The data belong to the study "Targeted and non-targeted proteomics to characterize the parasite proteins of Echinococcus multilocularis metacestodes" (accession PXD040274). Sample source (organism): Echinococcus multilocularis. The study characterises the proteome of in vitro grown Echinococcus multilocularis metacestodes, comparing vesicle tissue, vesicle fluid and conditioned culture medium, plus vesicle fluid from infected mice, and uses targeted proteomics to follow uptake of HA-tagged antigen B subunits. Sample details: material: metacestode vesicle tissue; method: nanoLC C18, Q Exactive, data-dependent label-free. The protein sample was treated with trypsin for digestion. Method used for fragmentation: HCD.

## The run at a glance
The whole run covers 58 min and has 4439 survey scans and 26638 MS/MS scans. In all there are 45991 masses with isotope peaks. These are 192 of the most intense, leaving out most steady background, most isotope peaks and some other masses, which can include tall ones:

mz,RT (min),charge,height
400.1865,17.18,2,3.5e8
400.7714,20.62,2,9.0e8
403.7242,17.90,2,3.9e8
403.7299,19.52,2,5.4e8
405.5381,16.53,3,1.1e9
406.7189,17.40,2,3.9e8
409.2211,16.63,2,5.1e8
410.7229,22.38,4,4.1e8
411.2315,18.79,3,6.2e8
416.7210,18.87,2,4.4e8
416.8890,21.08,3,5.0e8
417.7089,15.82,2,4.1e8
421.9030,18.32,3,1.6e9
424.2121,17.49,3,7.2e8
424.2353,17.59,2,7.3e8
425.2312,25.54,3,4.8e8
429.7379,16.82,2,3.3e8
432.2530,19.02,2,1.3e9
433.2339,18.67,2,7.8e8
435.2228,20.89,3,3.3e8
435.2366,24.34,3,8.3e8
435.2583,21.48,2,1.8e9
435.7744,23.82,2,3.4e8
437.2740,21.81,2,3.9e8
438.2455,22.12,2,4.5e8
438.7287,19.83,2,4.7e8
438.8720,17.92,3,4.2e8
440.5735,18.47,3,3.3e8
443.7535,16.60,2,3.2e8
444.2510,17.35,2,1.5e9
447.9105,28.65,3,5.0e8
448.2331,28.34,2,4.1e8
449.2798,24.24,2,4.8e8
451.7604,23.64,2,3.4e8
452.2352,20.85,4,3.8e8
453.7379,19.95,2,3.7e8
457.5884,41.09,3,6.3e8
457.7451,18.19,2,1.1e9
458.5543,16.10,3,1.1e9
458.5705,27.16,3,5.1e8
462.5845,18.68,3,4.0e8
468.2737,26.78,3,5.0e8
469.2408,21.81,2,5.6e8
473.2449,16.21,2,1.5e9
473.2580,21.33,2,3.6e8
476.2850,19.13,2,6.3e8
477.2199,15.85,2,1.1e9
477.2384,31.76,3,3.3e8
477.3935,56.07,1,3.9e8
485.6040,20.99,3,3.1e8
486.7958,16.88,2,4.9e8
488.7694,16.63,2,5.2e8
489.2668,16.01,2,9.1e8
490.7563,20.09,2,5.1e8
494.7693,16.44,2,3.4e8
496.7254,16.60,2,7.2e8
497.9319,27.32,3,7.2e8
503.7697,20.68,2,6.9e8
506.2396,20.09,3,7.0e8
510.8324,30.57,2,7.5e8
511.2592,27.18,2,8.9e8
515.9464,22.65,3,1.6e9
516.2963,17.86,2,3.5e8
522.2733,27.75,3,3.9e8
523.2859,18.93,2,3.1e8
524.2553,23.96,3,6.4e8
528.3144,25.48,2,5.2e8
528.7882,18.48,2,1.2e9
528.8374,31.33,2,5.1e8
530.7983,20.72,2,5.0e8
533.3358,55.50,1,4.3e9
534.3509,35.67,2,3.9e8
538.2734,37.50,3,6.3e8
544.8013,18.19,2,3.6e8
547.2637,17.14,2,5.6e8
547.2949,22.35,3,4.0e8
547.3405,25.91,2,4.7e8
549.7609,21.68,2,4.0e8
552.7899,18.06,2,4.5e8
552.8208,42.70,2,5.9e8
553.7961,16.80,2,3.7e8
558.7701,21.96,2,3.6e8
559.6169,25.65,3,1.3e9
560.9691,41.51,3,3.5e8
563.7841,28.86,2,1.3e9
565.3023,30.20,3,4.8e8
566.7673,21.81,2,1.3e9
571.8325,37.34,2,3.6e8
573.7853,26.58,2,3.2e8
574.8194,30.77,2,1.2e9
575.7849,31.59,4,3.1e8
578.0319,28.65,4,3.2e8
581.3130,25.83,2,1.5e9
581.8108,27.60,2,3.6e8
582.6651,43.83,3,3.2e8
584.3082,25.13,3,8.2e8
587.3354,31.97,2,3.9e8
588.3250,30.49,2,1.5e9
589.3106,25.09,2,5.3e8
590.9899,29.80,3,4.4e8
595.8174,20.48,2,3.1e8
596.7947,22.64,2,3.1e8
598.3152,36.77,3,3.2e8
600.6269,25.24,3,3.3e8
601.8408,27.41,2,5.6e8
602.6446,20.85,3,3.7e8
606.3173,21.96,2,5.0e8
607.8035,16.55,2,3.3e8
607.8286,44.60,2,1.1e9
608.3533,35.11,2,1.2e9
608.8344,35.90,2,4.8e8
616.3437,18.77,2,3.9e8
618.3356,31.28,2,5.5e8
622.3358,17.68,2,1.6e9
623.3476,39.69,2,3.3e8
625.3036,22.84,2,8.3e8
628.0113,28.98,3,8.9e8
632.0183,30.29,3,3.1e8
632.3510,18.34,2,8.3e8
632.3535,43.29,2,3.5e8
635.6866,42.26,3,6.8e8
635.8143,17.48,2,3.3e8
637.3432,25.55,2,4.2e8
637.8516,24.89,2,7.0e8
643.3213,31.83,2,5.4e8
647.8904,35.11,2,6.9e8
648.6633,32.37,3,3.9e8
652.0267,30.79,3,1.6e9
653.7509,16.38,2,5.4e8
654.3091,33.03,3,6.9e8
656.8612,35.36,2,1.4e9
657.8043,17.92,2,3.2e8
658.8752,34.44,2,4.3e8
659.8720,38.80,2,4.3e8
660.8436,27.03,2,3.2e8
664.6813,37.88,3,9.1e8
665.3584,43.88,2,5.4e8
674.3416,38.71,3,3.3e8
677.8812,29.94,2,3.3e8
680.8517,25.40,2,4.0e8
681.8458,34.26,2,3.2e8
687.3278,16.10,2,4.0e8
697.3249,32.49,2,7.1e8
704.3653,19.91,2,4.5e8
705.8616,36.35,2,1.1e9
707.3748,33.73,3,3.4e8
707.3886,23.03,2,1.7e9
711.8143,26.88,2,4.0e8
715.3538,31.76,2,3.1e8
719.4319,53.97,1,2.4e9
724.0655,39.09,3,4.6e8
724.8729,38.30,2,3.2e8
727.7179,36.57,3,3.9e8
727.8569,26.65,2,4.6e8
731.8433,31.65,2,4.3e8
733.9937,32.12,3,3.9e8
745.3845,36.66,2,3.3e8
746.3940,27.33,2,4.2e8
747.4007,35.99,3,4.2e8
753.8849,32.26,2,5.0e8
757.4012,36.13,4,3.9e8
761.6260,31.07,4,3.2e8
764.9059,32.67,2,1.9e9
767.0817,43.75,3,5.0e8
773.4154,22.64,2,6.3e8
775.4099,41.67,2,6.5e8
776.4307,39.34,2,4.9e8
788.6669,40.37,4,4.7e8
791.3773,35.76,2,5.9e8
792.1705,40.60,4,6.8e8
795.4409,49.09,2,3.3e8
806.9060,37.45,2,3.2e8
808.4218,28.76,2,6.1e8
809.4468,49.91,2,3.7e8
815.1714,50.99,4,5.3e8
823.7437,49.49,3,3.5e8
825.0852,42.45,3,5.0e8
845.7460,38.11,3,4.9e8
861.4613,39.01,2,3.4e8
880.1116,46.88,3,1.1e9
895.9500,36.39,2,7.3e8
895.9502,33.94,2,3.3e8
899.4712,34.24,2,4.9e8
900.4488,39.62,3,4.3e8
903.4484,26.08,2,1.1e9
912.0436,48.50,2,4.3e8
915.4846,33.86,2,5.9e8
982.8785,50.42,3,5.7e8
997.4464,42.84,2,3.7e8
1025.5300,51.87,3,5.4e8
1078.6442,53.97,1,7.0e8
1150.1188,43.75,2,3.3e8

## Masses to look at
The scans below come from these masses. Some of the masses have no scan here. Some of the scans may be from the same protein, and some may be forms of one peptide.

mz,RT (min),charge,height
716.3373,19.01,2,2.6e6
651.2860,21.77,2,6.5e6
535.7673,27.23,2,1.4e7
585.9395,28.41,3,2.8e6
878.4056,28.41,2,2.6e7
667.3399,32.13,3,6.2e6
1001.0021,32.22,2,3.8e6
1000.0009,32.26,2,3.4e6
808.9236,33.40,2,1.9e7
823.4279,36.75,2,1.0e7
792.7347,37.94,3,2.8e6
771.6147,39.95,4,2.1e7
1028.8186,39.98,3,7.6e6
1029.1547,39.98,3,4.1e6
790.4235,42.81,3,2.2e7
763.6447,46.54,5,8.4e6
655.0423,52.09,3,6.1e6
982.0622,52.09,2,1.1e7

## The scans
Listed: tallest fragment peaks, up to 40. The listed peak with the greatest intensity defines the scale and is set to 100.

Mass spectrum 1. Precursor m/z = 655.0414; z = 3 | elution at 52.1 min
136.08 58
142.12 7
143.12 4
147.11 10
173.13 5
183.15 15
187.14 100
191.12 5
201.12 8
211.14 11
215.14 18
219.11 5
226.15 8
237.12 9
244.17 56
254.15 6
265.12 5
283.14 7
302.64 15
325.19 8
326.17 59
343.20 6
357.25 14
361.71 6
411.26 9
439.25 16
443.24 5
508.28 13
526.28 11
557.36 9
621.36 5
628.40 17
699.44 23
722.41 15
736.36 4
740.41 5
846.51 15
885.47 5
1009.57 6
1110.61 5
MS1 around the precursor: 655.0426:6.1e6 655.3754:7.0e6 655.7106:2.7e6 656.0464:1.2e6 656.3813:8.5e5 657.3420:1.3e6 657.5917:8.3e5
Proposed peptide: TIPLDISITYFAASILPK, 0.99
Protein: Probable imidazolonepropionase (EmuJ_001045500, A0A068YKP8)
Identified fragments:
* 136.08 = Y immonium
* 147.11 = y1
* 173.13 = int(IS-CO)
* 183.15 = int(IP-CO)
* 187.14 = a2
* 191.12 = int(FA-CO)
* 201.12 = int(IS)
* 211.14 = int(IP)
* 215.14 = b2
* 219.11 = int(FA)
* 226.15 = y2-H2O
* 237.12 = int(TY-CO)
* 244.17 = y2
* 265.12 = int(TY)
* 326.17 = int(PLD)
* 343.20 = int(AASI)
* 357.25 = y3
* 439.25 = int(IPLD)
* 526.28 = int(PLDIS)
* 557.36 = y5
* 621.36 = y17 3+
* 628.40 = y6
* 699.44 = y7
* 722.41 = b7-H2O
* 740.41 = b7
* 846.51 = y8
* 1009.57 = y9
* 1110.61 = y10

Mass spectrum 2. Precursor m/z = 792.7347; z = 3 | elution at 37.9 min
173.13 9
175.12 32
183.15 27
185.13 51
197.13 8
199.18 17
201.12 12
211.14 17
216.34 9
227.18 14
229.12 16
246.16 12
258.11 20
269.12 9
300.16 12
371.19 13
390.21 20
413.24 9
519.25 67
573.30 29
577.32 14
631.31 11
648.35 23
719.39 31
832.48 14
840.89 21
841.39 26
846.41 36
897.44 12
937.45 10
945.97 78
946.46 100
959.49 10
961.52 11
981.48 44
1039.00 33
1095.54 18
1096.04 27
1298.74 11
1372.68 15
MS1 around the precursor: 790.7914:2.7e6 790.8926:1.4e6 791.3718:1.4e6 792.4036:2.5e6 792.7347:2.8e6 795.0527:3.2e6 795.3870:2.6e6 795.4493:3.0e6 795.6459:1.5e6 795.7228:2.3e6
Proposed peptide: LNFHAESISNGSSAELAASLMAR, 0.90
Protein: Probable imidazolonepropionase (EmuJ_001045500, A0A068YKP8)
Identified fragments:
* 175.12 = y1
* 246.16 = y2
* 577.32 = y5
* 648.35 = y6
* 719.39 = y7
* 832.48 = y8
* 897.44 = y18 2+
* 961.52 = y9
* 981.48 = b9-H2O

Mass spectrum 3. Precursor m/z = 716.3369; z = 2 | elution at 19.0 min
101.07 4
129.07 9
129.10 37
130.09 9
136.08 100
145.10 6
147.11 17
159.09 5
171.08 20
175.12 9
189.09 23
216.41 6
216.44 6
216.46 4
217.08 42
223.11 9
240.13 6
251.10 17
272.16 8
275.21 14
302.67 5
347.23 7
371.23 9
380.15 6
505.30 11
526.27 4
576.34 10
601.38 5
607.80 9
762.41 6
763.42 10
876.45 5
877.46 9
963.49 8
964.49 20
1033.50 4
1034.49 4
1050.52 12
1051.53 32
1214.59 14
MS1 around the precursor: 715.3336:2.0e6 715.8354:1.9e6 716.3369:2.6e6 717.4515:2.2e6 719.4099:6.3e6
Proposed peptide: TDYSSNWATEKK via the M+2 peak, 0.99
Protein: Probable imidazolonepropionase (EmuJ_001045500, A0A068YKP8)
Identified fragments:
* 129.10 = y1-H2O
* 130.09 = y1-NH3
* 136.08 = Y immonium
* 147.11 = y1
* 159.09 = W immonium
* 189.09 = a2
* 217.08 = b2
* 223.11 = int(YS-CO)
* 251.10 = int(YS)
* 275.21 = y2
* 380.15 = b3
* 505.30 = y4
* 576.34 = y5
* 762.41 = y6
* 763.42 = y6 13C
* 876.45 = y7
* 877.46 = y7 13C
* 963.49 = y8
* 964.49 = y8 13C
* 1033.50 = y9-NH3
* 1050.52 = y9
* 1051.53 = y9 13C

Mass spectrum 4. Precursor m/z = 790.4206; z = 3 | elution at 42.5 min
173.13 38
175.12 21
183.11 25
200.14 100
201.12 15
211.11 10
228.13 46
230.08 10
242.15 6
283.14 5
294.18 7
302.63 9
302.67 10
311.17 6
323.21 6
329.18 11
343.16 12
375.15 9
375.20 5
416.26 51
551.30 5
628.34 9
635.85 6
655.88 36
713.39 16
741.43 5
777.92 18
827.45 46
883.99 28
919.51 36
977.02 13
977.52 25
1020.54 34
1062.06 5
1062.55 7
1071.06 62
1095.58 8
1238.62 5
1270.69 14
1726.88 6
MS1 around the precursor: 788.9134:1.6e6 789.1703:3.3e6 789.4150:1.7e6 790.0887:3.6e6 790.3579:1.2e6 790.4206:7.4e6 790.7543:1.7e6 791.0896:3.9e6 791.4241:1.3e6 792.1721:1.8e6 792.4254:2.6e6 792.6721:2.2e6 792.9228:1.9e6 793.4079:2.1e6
Proposed peptide: NLTSDAIVEDVVNTRLPDLQR via the M+1 peak, 0.99
Protein: Probable imidazolonepropionase (EmuJ_001045500, A0A068YKP8)
Identified fragments:
* 175.12 = y1
* 200.14 = a2
* 211.11 = b2-NH3
* 228.13 = b2
* 242.15 = int(LQ)
* 311.17 = b3-H2O
* 329.18 = b3
* 375.15 = int(TSDA)
* 416.26 = y3
* 628.34 = y5
* 655.88 = y11 2+
* 713.39 = y12 2+
* 741.43 = y6
* 777.92 = y13 2+
* 827.45 = y14 2+
* 883.99 = y15 2+
* 919.51 = y16 2+
* 977.02 = y17 2+
* 977.52 = y17 2+ 13C
* 1020.54 = y18 2+
* 1062.06 = y19-H2O 2+
* 1062.55 = y19-NH3 2+
* 1071.06 = y19 2+

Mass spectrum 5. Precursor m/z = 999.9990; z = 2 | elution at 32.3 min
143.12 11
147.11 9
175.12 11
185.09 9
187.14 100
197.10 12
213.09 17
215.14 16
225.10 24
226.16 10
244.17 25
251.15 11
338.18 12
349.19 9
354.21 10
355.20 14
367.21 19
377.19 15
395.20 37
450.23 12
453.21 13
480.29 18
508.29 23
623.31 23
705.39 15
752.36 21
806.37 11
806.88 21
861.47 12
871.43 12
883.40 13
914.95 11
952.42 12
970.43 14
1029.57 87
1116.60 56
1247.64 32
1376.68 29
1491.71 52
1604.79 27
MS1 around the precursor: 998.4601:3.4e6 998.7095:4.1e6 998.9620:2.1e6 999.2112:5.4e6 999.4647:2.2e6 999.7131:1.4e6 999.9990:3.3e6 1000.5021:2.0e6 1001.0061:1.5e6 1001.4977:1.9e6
Proposed peptide: AVSHLDEMSPAGVAALTSSR, 0.99
Protein: Probable imidazolonepropionase (EmuJ_001045500, A0A068YKP8)
Identified fragments:
* 143.12 = a2
* 175.12 = y1
* 185.09 = int(SP)
* 187.14 = int(LT-CO)
* 197.10 = int(SH-CO)
* 215.14 = int(LT)
* 225.10 = int(SH)
* 251.15 = int(HL)
* 338.18 = int(SHL)
* 367.21 = a4
* 377.19 = b4-H2O
* 395.20 = b4
* 450.23 = y4
* 453.21 = int(SHLD)
* 480.29 = a5
* 508.29 = b5
* 623.31 = b6
* 705.39 = y7
* 752.36 = b7
* 861.47 = y9
* 871.43 = y17 2+
* 883.40 = b8
* 914.95 = y18 2+
* 952.42 = b9-H2O
* 970.43 = b9
* 1029.57 = y11
* 1116.60 = y12
* 1247.64 = y13
* 1376.68 = y14
* 1491.71 = y15
* 1604.79 = y16

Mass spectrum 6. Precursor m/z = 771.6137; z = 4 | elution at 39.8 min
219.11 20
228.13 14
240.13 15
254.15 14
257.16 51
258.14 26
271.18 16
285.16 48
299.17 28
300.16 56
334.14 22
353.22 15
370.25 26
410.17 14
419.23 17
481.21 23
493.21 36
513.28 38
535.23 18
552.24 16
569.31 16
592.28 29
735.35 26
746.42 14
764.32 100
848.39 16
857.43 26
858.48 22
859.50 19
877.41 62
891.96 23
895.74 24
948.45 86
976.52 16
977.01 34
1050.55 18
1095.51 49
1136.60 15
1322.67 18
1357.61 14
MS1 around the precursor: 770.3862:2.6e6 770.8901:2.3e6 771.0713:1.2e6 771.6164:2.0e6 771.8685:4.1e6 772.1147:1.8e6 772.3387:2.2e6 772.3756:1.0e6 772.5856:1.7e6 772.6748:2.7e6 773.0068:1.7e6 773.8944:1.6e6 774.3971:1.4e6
Proposed peptide: GGAVLPGFTDAHTYPVWGGDREDDFFQK via the M+1 peak, 0.60
Protein: Probable imidazolonepropionase (EmuJ_001045500, A0A068YKP8), if the peptide is right
Identified fragments:
* 257.16 = y2-H2O
* 258.14 = y2-NH3
* 285.16 = b4
* 569.31 = y4
* 848.39 = y14 2+
* 895.74 = y23 3+

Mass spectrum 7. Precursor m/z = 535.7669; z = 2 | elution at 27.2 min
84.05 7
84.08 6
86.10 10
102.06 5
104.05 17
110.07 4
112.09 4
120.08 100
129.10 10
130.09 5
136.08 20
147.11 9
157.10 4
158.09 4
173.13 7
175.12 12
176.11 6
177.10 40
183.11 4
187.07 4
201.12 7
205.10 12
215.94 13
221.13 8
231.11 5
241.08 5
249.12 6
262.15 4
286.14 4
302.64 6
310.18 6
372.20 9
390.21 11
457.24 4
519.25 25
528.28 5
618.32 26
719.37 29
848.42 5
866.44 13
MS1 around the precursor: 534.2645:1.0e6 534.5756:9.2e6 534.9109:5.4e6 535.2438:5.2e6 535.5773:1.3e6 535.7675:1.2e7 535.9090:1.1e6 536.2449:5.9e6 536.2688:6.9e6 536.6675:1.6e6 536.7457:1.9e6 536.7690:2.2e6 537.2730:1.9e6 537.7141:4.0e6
Proposed peptide: GFFTVEQSR, 0.99
Protein: Probable imidazolonepropionase (EmuJ_001045500, A0A068YKP8)
Identified fragments:
* 84.05 = E-H2O immonium
* 102.06 = E immonium
* 112.09 = R-NH3 immonium
* 120.08 = F immonium
* 158.09 = y1-NH3
* 173.13 = int(TV-CO)
* 175.12 = y1
* 177.10 = a2
* 183.11 = int(TV-H2O)
* 201.12 = int(TV)
* 205.10 = b2
* 221.13 = int(FT-CO)
* 231.11 = int(FT-H2O)
* 249.12 = int(FT)
* 262.15 = y2
* 372.20 = y3-H2O
* 390.21 = y3
* 519.25 = y4
* 618.32 = y5
* 719.37 = y6
* 848.42 = y7-H2O
* 866.44 = y7

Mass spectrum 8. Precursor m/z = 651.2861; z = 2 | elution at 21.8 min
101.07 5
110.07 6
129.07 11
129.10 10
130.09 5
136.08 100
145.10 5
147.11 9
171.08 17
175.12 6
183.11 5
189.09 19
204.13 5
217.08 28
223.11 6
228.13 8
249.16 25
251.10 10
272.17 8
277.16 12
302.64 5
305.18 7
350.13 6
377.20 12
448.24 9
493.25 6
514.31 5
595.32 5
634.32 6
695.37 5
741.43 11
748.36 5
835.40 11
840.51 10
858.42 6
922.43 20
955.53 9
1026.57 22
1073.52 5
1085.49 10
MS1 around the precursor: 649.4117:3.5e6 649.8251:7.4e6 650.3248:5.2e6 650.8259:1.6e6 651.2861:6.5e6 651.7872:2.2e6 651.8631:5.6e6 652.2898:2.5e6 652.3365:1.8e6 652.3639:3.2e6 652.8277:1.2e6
Proposed peptide: TDYSSNWATEK, 0.99
Protein: Probable imidazolonepropionase (EmuJ_001045500, A0A068YKP8)
Identified fragments:
* 129.10 = y1-H2O
* 130.09 = y1-NH3
* 136.08 = Y immonium
* 147.11 = y1
* 189.09 = a2
* 217.08 = b2
* 223.11 = int(YS-CO)
* 251.10 = int(YS)
* 377.20 = y3
* 448.24 = y4
* 634.32 = y5
* 748.36 = y6
* 835.40 = y7
* 922.43 = y8
* 1085.49 = y9
Likely interfering peptide: IYADVNLNKPR, 2+, precursor 651.86. Ions: y1 175.12, y2 272.17, b2 277.16, y4 514.31, y6 741.43, y7 840.51, y8 955.53, y9 1026.57

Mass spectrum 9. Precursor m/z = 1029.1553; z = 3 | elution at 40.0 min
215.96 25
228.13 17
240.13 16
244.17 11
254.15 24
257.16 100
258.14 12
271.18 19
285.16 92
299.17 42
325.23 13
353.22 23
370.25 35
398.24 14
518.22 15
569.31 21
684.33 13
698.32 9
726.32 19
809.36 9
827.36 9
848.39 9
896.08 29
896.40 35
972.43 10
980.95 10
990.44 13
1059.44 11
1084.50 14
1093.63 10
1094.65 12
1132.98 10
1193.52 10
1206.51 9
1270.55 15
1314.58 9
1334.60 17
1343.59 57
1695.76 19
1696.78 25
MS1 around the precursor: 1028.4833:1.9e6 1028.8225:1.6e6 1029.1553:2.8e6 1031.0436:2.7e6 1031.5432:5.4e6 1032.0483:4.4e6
Proposed peptide: GGAVLPGFTDAHTYPVWGGDREDDFFQK via the M+3 peak, 0.60
Protein: Probable imidazolonepropionase (EmuJ_001045500, A0A068YKP8), if the peptide is right
Identified fragments:
* 228.13 = int(GAV)
* 257.16 = y2-H2O
* 258.14 = y2-NH3
* 285.16 = b4
* 370.25 = a5
* 398.24 = b5
* 518.22 = int(PGFTD)
* 569.31 = y4
* 684.33 = y5
* 848.39 = y14 2+
* 1084.50 = y8
* 1334.60 = y23-NH3 2+
* 1695.76 = y14

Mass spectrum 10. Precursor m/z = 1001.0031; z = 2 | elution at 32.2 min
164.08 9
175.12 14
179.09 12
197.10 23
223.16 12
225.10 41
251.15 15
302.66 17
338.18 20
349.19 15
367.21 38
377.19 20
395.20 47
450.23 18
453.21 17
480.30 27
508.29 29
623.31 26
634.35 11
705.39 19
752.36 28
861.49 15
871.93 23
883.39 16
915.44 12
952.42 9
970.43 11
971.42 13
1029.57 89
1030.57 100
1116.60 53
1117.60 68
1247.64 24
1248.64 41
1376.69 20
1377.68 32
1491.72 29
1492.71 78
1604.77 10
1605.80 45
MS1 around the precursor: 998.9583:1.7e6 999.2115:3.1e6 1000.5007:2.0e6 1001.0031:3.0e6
Proposed peptide: AVSHLDEMSPAGVAALTSSR via the M+2 peak, 0.99
Protein: Probable imidazolonepropionase (EmuJ_001045500, A0A068YKP8)
Identified fragments:
* 175.12 = y1
* 197.10 = int(SH-CO)
* 223.16 = int(HL-CO)
* 225.10 = int(SH)
* 251.15 = int(HL)
* 338.18 = int(SHL)
* 349.19 = y3
* 367.21 = a4
* 377.19 = b4-H2O
* 395.20 = b4
* 450.23 = y4
* 453.21 = int(SHLD)
* 480.30 = a5
* 508.29 = b5
* 623.31 = b6
* 634.35 = y6
* 705.39 = y7
* 752.36 = b7
* 861.49 = y9
* 883.39 = b8
* 952.42 = b9-H2O
* 970.43 = b9
* 1029.57 = y11
* 1030.57 = y11 13C
* 1116.60 = y12
* 1117.60 = y12 13C
* 1247.64 = y13
* 1248.64 = y13 13C
* 1376.69 = y14
* 1377.68 = y14 13C
* 1491.72 = y15
* 1492.71 = y15 13C
* 1604.77 = y16

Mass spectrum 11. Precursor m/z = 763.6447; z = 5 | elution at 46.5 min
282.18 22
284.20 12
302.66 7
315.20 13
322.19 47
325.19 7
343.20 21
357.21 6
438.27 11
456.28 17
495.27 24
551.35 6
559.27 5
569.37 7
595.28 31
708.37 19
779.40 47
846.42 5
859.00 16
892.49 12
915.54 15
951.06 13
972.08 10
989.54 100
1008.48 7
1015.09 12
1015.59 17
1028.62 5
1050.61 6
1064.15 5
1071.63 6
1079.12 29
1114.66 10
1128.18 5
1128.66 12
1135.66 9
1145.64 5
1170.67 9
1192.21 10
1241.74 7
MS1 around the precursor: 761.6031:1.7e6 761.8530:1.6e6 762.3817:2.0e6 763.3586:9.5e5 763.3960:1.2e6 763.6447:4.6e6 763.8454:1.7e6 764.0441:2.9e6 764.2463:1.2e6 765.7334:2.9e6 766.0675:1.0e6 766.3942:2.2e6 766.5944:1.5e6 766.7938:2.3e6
Proposed peptide: TAAVLLPTTTLLLHHRPPPAIAIAQAGVPIALGTDFR via the M+1 peak, 0.90
Protein: Probable imidazolonepropionase (EmuJ_001045500, A0A068YKP8)
Identified fragments:
* 282.18 = int(PAI)
* 284.20 = int(AVL)
* 315.20 = a4
* 322.19 = y2
* 325.19 = b4-H2O
* 343.20 = b4
* 438.27 = b5-H2O
* 456.28 = b5
* 495.27 = y9 2+
* 551.35 = b6-H2O
* 569.37 = b6
* 595.28 = y5
* 708.37 = y6
* 779.40 = y7
* 892.49 = y8
* 989.54 = y9
* 1015.59 = b19 2+
* 1145.64 = y11

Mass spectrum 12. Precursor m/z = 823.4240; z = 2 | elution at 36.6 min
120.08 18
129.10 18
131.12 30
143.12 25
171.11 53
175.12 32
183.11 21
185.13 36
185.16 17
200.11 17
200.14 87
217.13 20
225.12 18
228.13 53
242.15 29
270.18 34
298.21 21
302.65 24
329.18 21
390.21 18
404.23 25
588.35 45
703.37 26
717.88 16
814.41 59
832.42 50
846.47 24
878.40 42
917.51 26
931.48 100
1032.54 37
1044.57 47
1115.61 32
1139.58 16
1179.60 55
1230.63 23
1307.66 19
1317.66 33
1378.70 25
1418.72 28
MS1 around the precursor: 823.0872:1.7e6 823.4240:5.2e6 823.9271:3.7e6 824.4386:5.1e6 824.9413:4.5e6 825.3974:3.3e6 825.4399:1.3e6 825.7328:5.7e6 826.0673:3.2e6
Proposed peptide: NLTSDAIVEDVVNTR, 0.99
Protein: Probable imidazolonepropionase (EmuJ_001045500, A0A068YKP8)
Identified fragments:
* 175.12 = y1
* 185.13 = int(AI)
* 200.14 = a2
* 228.13 = b2
* 329.18 = b3
* 390.21 = y3
* 588.35 = y5
* 703.37 = y6
* 832.42 = y7
* 931.48 = y8
* 1044.57 = y9
* 1115.61 = y10
* 1230.63 = y11
* 1317.66 = y12
* 1418.72 = y13

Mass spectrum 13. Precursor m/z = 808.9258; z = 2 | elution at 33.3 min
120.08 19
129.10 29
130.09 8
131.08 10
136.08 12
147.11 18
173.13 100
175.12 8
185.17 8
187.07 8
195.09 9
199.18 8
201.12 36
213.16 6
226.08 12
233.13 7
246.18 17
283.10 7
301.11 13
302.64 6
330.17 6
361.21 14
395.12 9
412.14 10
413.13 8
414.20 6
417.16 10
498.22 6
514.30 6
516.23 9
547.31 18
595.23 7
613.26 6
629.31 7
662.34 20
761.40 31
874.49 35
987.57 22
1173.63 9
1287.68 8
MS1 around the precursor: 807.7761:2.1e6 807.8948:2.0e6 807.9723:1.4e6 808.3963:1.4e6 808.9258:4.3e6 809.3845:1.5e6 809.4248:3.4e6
Proposed peptide: SIENGEIIVDSVDVK, 0.99
Protein: Probable imidazolonepropionase (EmuJ_001045500, A0A068YKP8)
Identified fragments:
* 129.10 = y1-H2O
* 130.09 = y1-NH3
* 147.11 = y1
* 173.13 = a2
* 185.17 = int(IV-CO)
* 187.07 = int(GE)
* 201.12 = b2
* 213.16 = int(IV)
* 246.18 = y2
* 283.10 = int(ENG-H2O)
* 301.11 = int(ENG)
* 330.17 = b3
* 361.21 = y3
* 414.20 = int(IENG)
* 417.16 = int(DSVD)
* 547.31 = y5
* 662.34 = y6
* 761.40 = y7
* 874.49 = y8
* 987.57 = y9
* 1173.63 = y11
* 1287.68 = y12

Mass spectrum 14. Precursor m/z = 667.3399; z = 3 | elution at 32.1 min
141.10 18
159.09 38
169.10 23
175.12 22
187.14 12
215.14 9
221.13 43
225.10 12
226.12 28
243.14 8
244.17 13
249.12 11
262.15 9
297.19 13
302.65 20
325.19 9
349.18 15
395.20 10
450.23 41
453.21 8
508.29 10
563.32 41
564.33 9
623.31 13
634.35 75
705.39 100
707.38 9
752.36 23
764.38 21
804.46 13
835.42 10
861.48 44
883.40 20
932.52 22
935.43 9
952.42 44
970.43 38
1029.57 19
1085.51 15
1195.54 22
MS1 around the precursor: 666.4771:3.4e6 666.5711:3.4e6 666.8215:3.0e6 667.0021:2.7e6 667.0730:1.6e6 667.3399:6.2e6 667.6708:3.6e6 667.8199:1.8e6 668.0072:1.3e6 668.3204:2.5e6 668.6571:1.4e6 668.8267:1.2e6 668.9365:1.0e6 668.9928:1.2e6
Proposed peptide: AVSHLDEMSPAGVAALTSSR via the M+1 peak, 0.99
Protein: Probable imidazolonepropionase (EmuJ_001045500, A0A068YKP8)
Identified fragments:
* 141.10 = int(PA-CO)
* 169.10 = int(PA)
* 175.12 = y1
* 187.14 = int(LT-CO)
* 215.14 = int(LT)
* 225.10 = int(SH)
* 226.12 = int(PAG)
* 262.15 = y2
* 325.19 = int(PAGV)
* 349.18 = y3
* 395.20 = b4
* 450.23 = y4
* 453.21 = int(SHLD)
* 508.29 = b5
* 563.32 = y5
* 623.31 = b6
* 634.35 = y6
* 705.39 = y7
* 752.36 = b7
* 804.46 = y8
* 861.48 = y9
* 883.40 = b8
* 932.52 = y10
* 952.42 = b9-H2O
* 970.43 = b9
* 1029.57 = y11
* 1195.54 = b12

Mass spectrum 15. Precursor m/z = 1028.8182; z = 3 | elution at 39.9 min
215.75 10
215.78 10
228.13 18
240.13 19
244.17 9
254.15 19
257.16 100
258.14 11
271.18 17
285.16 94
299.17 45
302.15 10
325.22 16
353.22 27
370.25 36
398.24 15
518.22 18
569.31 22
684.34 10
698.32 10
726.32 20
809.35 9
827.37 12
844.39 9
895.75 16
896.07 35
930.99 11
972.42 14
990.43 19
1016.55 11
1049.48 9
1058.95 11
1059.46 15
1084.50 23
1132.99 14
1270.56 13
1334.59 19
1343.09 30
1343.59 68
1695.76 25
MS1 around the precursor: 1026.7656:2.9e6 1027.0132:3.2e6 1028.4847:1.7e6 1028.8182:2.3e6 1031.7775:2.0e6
Proposed peptide: GGAVLPGFTDAHTYPVWGGDREDDFFQK via the M+2 peak, 0.60
Protein: Probable imidazolonepropionase (EmuJ_001045500, A0A068YKP8), if the peptide is right
Identified fragments:
* 228.13 = int(GAV)
* 257.16 = y2-H2O
* 258.14 = y2-NH3
* 285.16 = b4
* 302.15 = int(PGF)
* 370.25 = a5
* 398.24 = b5
* 518.22 = int(PGFTD)
* 569.31 = y4
* 684.34 = y5
* 1084.50 = y8
* 1132.99 = y19-H2O 2+
* 1334.59 = y23-NH3 2+
* 1343.09 = y23 2+
* 1343.59 = y23 2+ 13C
* 1695.76 = y14

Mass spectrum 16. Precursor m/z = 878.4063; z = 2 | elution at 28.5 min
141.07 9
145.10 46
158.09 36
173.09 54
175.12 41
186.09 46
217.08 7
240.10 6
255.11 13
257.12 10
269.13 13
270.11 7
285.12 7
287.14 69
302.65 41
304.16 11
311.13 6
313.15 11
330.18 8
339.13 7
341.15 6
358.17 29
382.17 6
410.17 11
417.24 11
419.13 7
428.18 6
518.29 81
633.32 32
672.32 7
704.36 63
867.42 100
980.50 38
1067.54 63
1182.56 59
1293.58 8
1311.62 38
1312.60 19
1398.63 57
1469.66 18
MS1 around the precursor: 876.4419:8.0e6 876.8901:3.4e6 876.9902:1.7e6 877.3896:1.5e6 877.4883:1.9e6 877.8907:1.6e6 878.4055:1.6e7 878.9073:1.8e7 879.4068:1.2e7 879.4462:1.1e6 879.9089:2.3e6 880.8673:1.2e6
Proposed peptide: TANASEDSLYADTLER, 0.99
Protein: Probable imidazolonepropionase (EmuJ_001045500, A0A068YKP8)
Identified fragments:
* 145.10 = a2
* 158.09 = y1-NH3
* 173.09 = b2
* 175.12 = y1
* 186.09 = int(AN)
* 217.08 = int(SE)
* 257.12 = int(ANA)
* 269.13 = b3-H2O
* 270.11 = b3-NH3
* 287.14 = b3
* 304.16 = y2
* 330.18 = a4
* 341.15 = b4-NH3
* 358.17 = b4
* 417.24 = y3
* 428.18 = b5-NH3
* 518.29 = y4
* 633.32 = y5
* 704.36 = y6
* 867.42 = y7
* 980.50 = y8
* 1067.54 = y9
* 1182.56 = y10
* 1293.58 = y11-H2O
* 1311.62 = y11
* 1398.63 = y12
* 1469.66 = y13

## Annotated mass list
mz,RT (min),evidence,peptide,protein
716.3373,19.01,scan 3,TDYSSNWATEKK via the M+2 peak,Probable imidazolonepropionase (A0A068YKP8)
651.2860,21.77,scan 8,TDYSSNWATEK,Probable imidazolonepropionase (A0A068YKP8)
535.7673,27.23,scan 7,GFFTVEQSR,Probable imidazolonepropionase (A0A068YKP8)
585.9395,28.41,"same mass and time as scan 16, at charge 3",TANASEDSLYADTLER,Probable imidazolonepropionase (A0A068YKP8)
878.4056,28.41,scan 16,TANASEDSLYADTLER,Probable imidazolonepropionase (A0A068YKP8)
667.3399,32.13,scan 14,AVSHLDEMSPAGVAALTSSR via the M+1 peak,Probable imidazolonepropionase (A0A068YKP8)
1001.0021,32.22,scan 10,AVSHLDEMSPAGVAALTSSR via the M+2 peak,Probable imidazolonepropionase (A0A068YKP8)
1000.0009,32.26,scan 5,AVSHLDEMSPAGVAALTSSR,Probable imidazolonepropionase (A0A068YKP8)
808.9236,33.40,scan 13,SIENGEIIVDSVDVK,Probable imidazolonepropionase (A0A068YKP8)
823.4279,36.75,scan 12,NLTSDAIVEDVVNTR,Probable imidazolonepropionase (A0A068YKP8)
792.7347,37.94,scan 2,LNFHAESISNGSSAELAASLMAR,Probable imidazolonepropionase (A0A068YKP8)
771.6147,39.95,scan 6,GGAVLPGFTDAHTYPVWGGDREDDFFQK via the M+1 peak (uncertain),"Probable imidazolonepropionase (A0A068YKP8), if the peptide is right"
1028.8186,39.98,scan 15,GGAVLPGFTDAHTYPVWGGDREDDFFQK via the M+2 peak (uncertain),"Probable imidazolonepropionase (A0A068YKP8), if the peptide is right"
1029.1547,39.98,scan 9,GGAVLPGFTDAHTYPVWGGDREDDFFQK via the M+3 peak (uncertain),"Probable imidazolonepropionase (A0A068YKP8), if the peptide is right"
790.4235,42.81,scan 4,NLTSDAIVEDVVNTRLPDLQR via the M+1 peak,Probable imidazolonepropionase (A0A068YKP8)
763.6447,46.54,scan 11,TAAVLLPTTTLLLHHRPPPAIAIAQAGVPIALGTDFR via the M+1 peak,Probable imidazolonepropionase (A0A068YKP8)
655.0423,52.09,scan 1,TIPLDISITYFAASILPK,Probable imidazolonepropionase (A0A068YKP8)
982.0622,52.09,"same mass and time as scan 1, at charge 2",TIPLDISITYFAASILPK,Probable imidazolonepropionase (A0A068YKP8)

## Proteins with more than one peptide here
- Scans 1, 2, 3, 4, 5, 7, 8, 10, 11, 12, 13, 14 and 16: 11 peptides of Probable imidazolonepropionase (EmuJ_001045500, A0A068YKP8). These scans cover residues 134-149, 165-176, 187-240, 244-252 and 265-344 of its 441 residues. Scans 6, 9 and 15 may belong here too.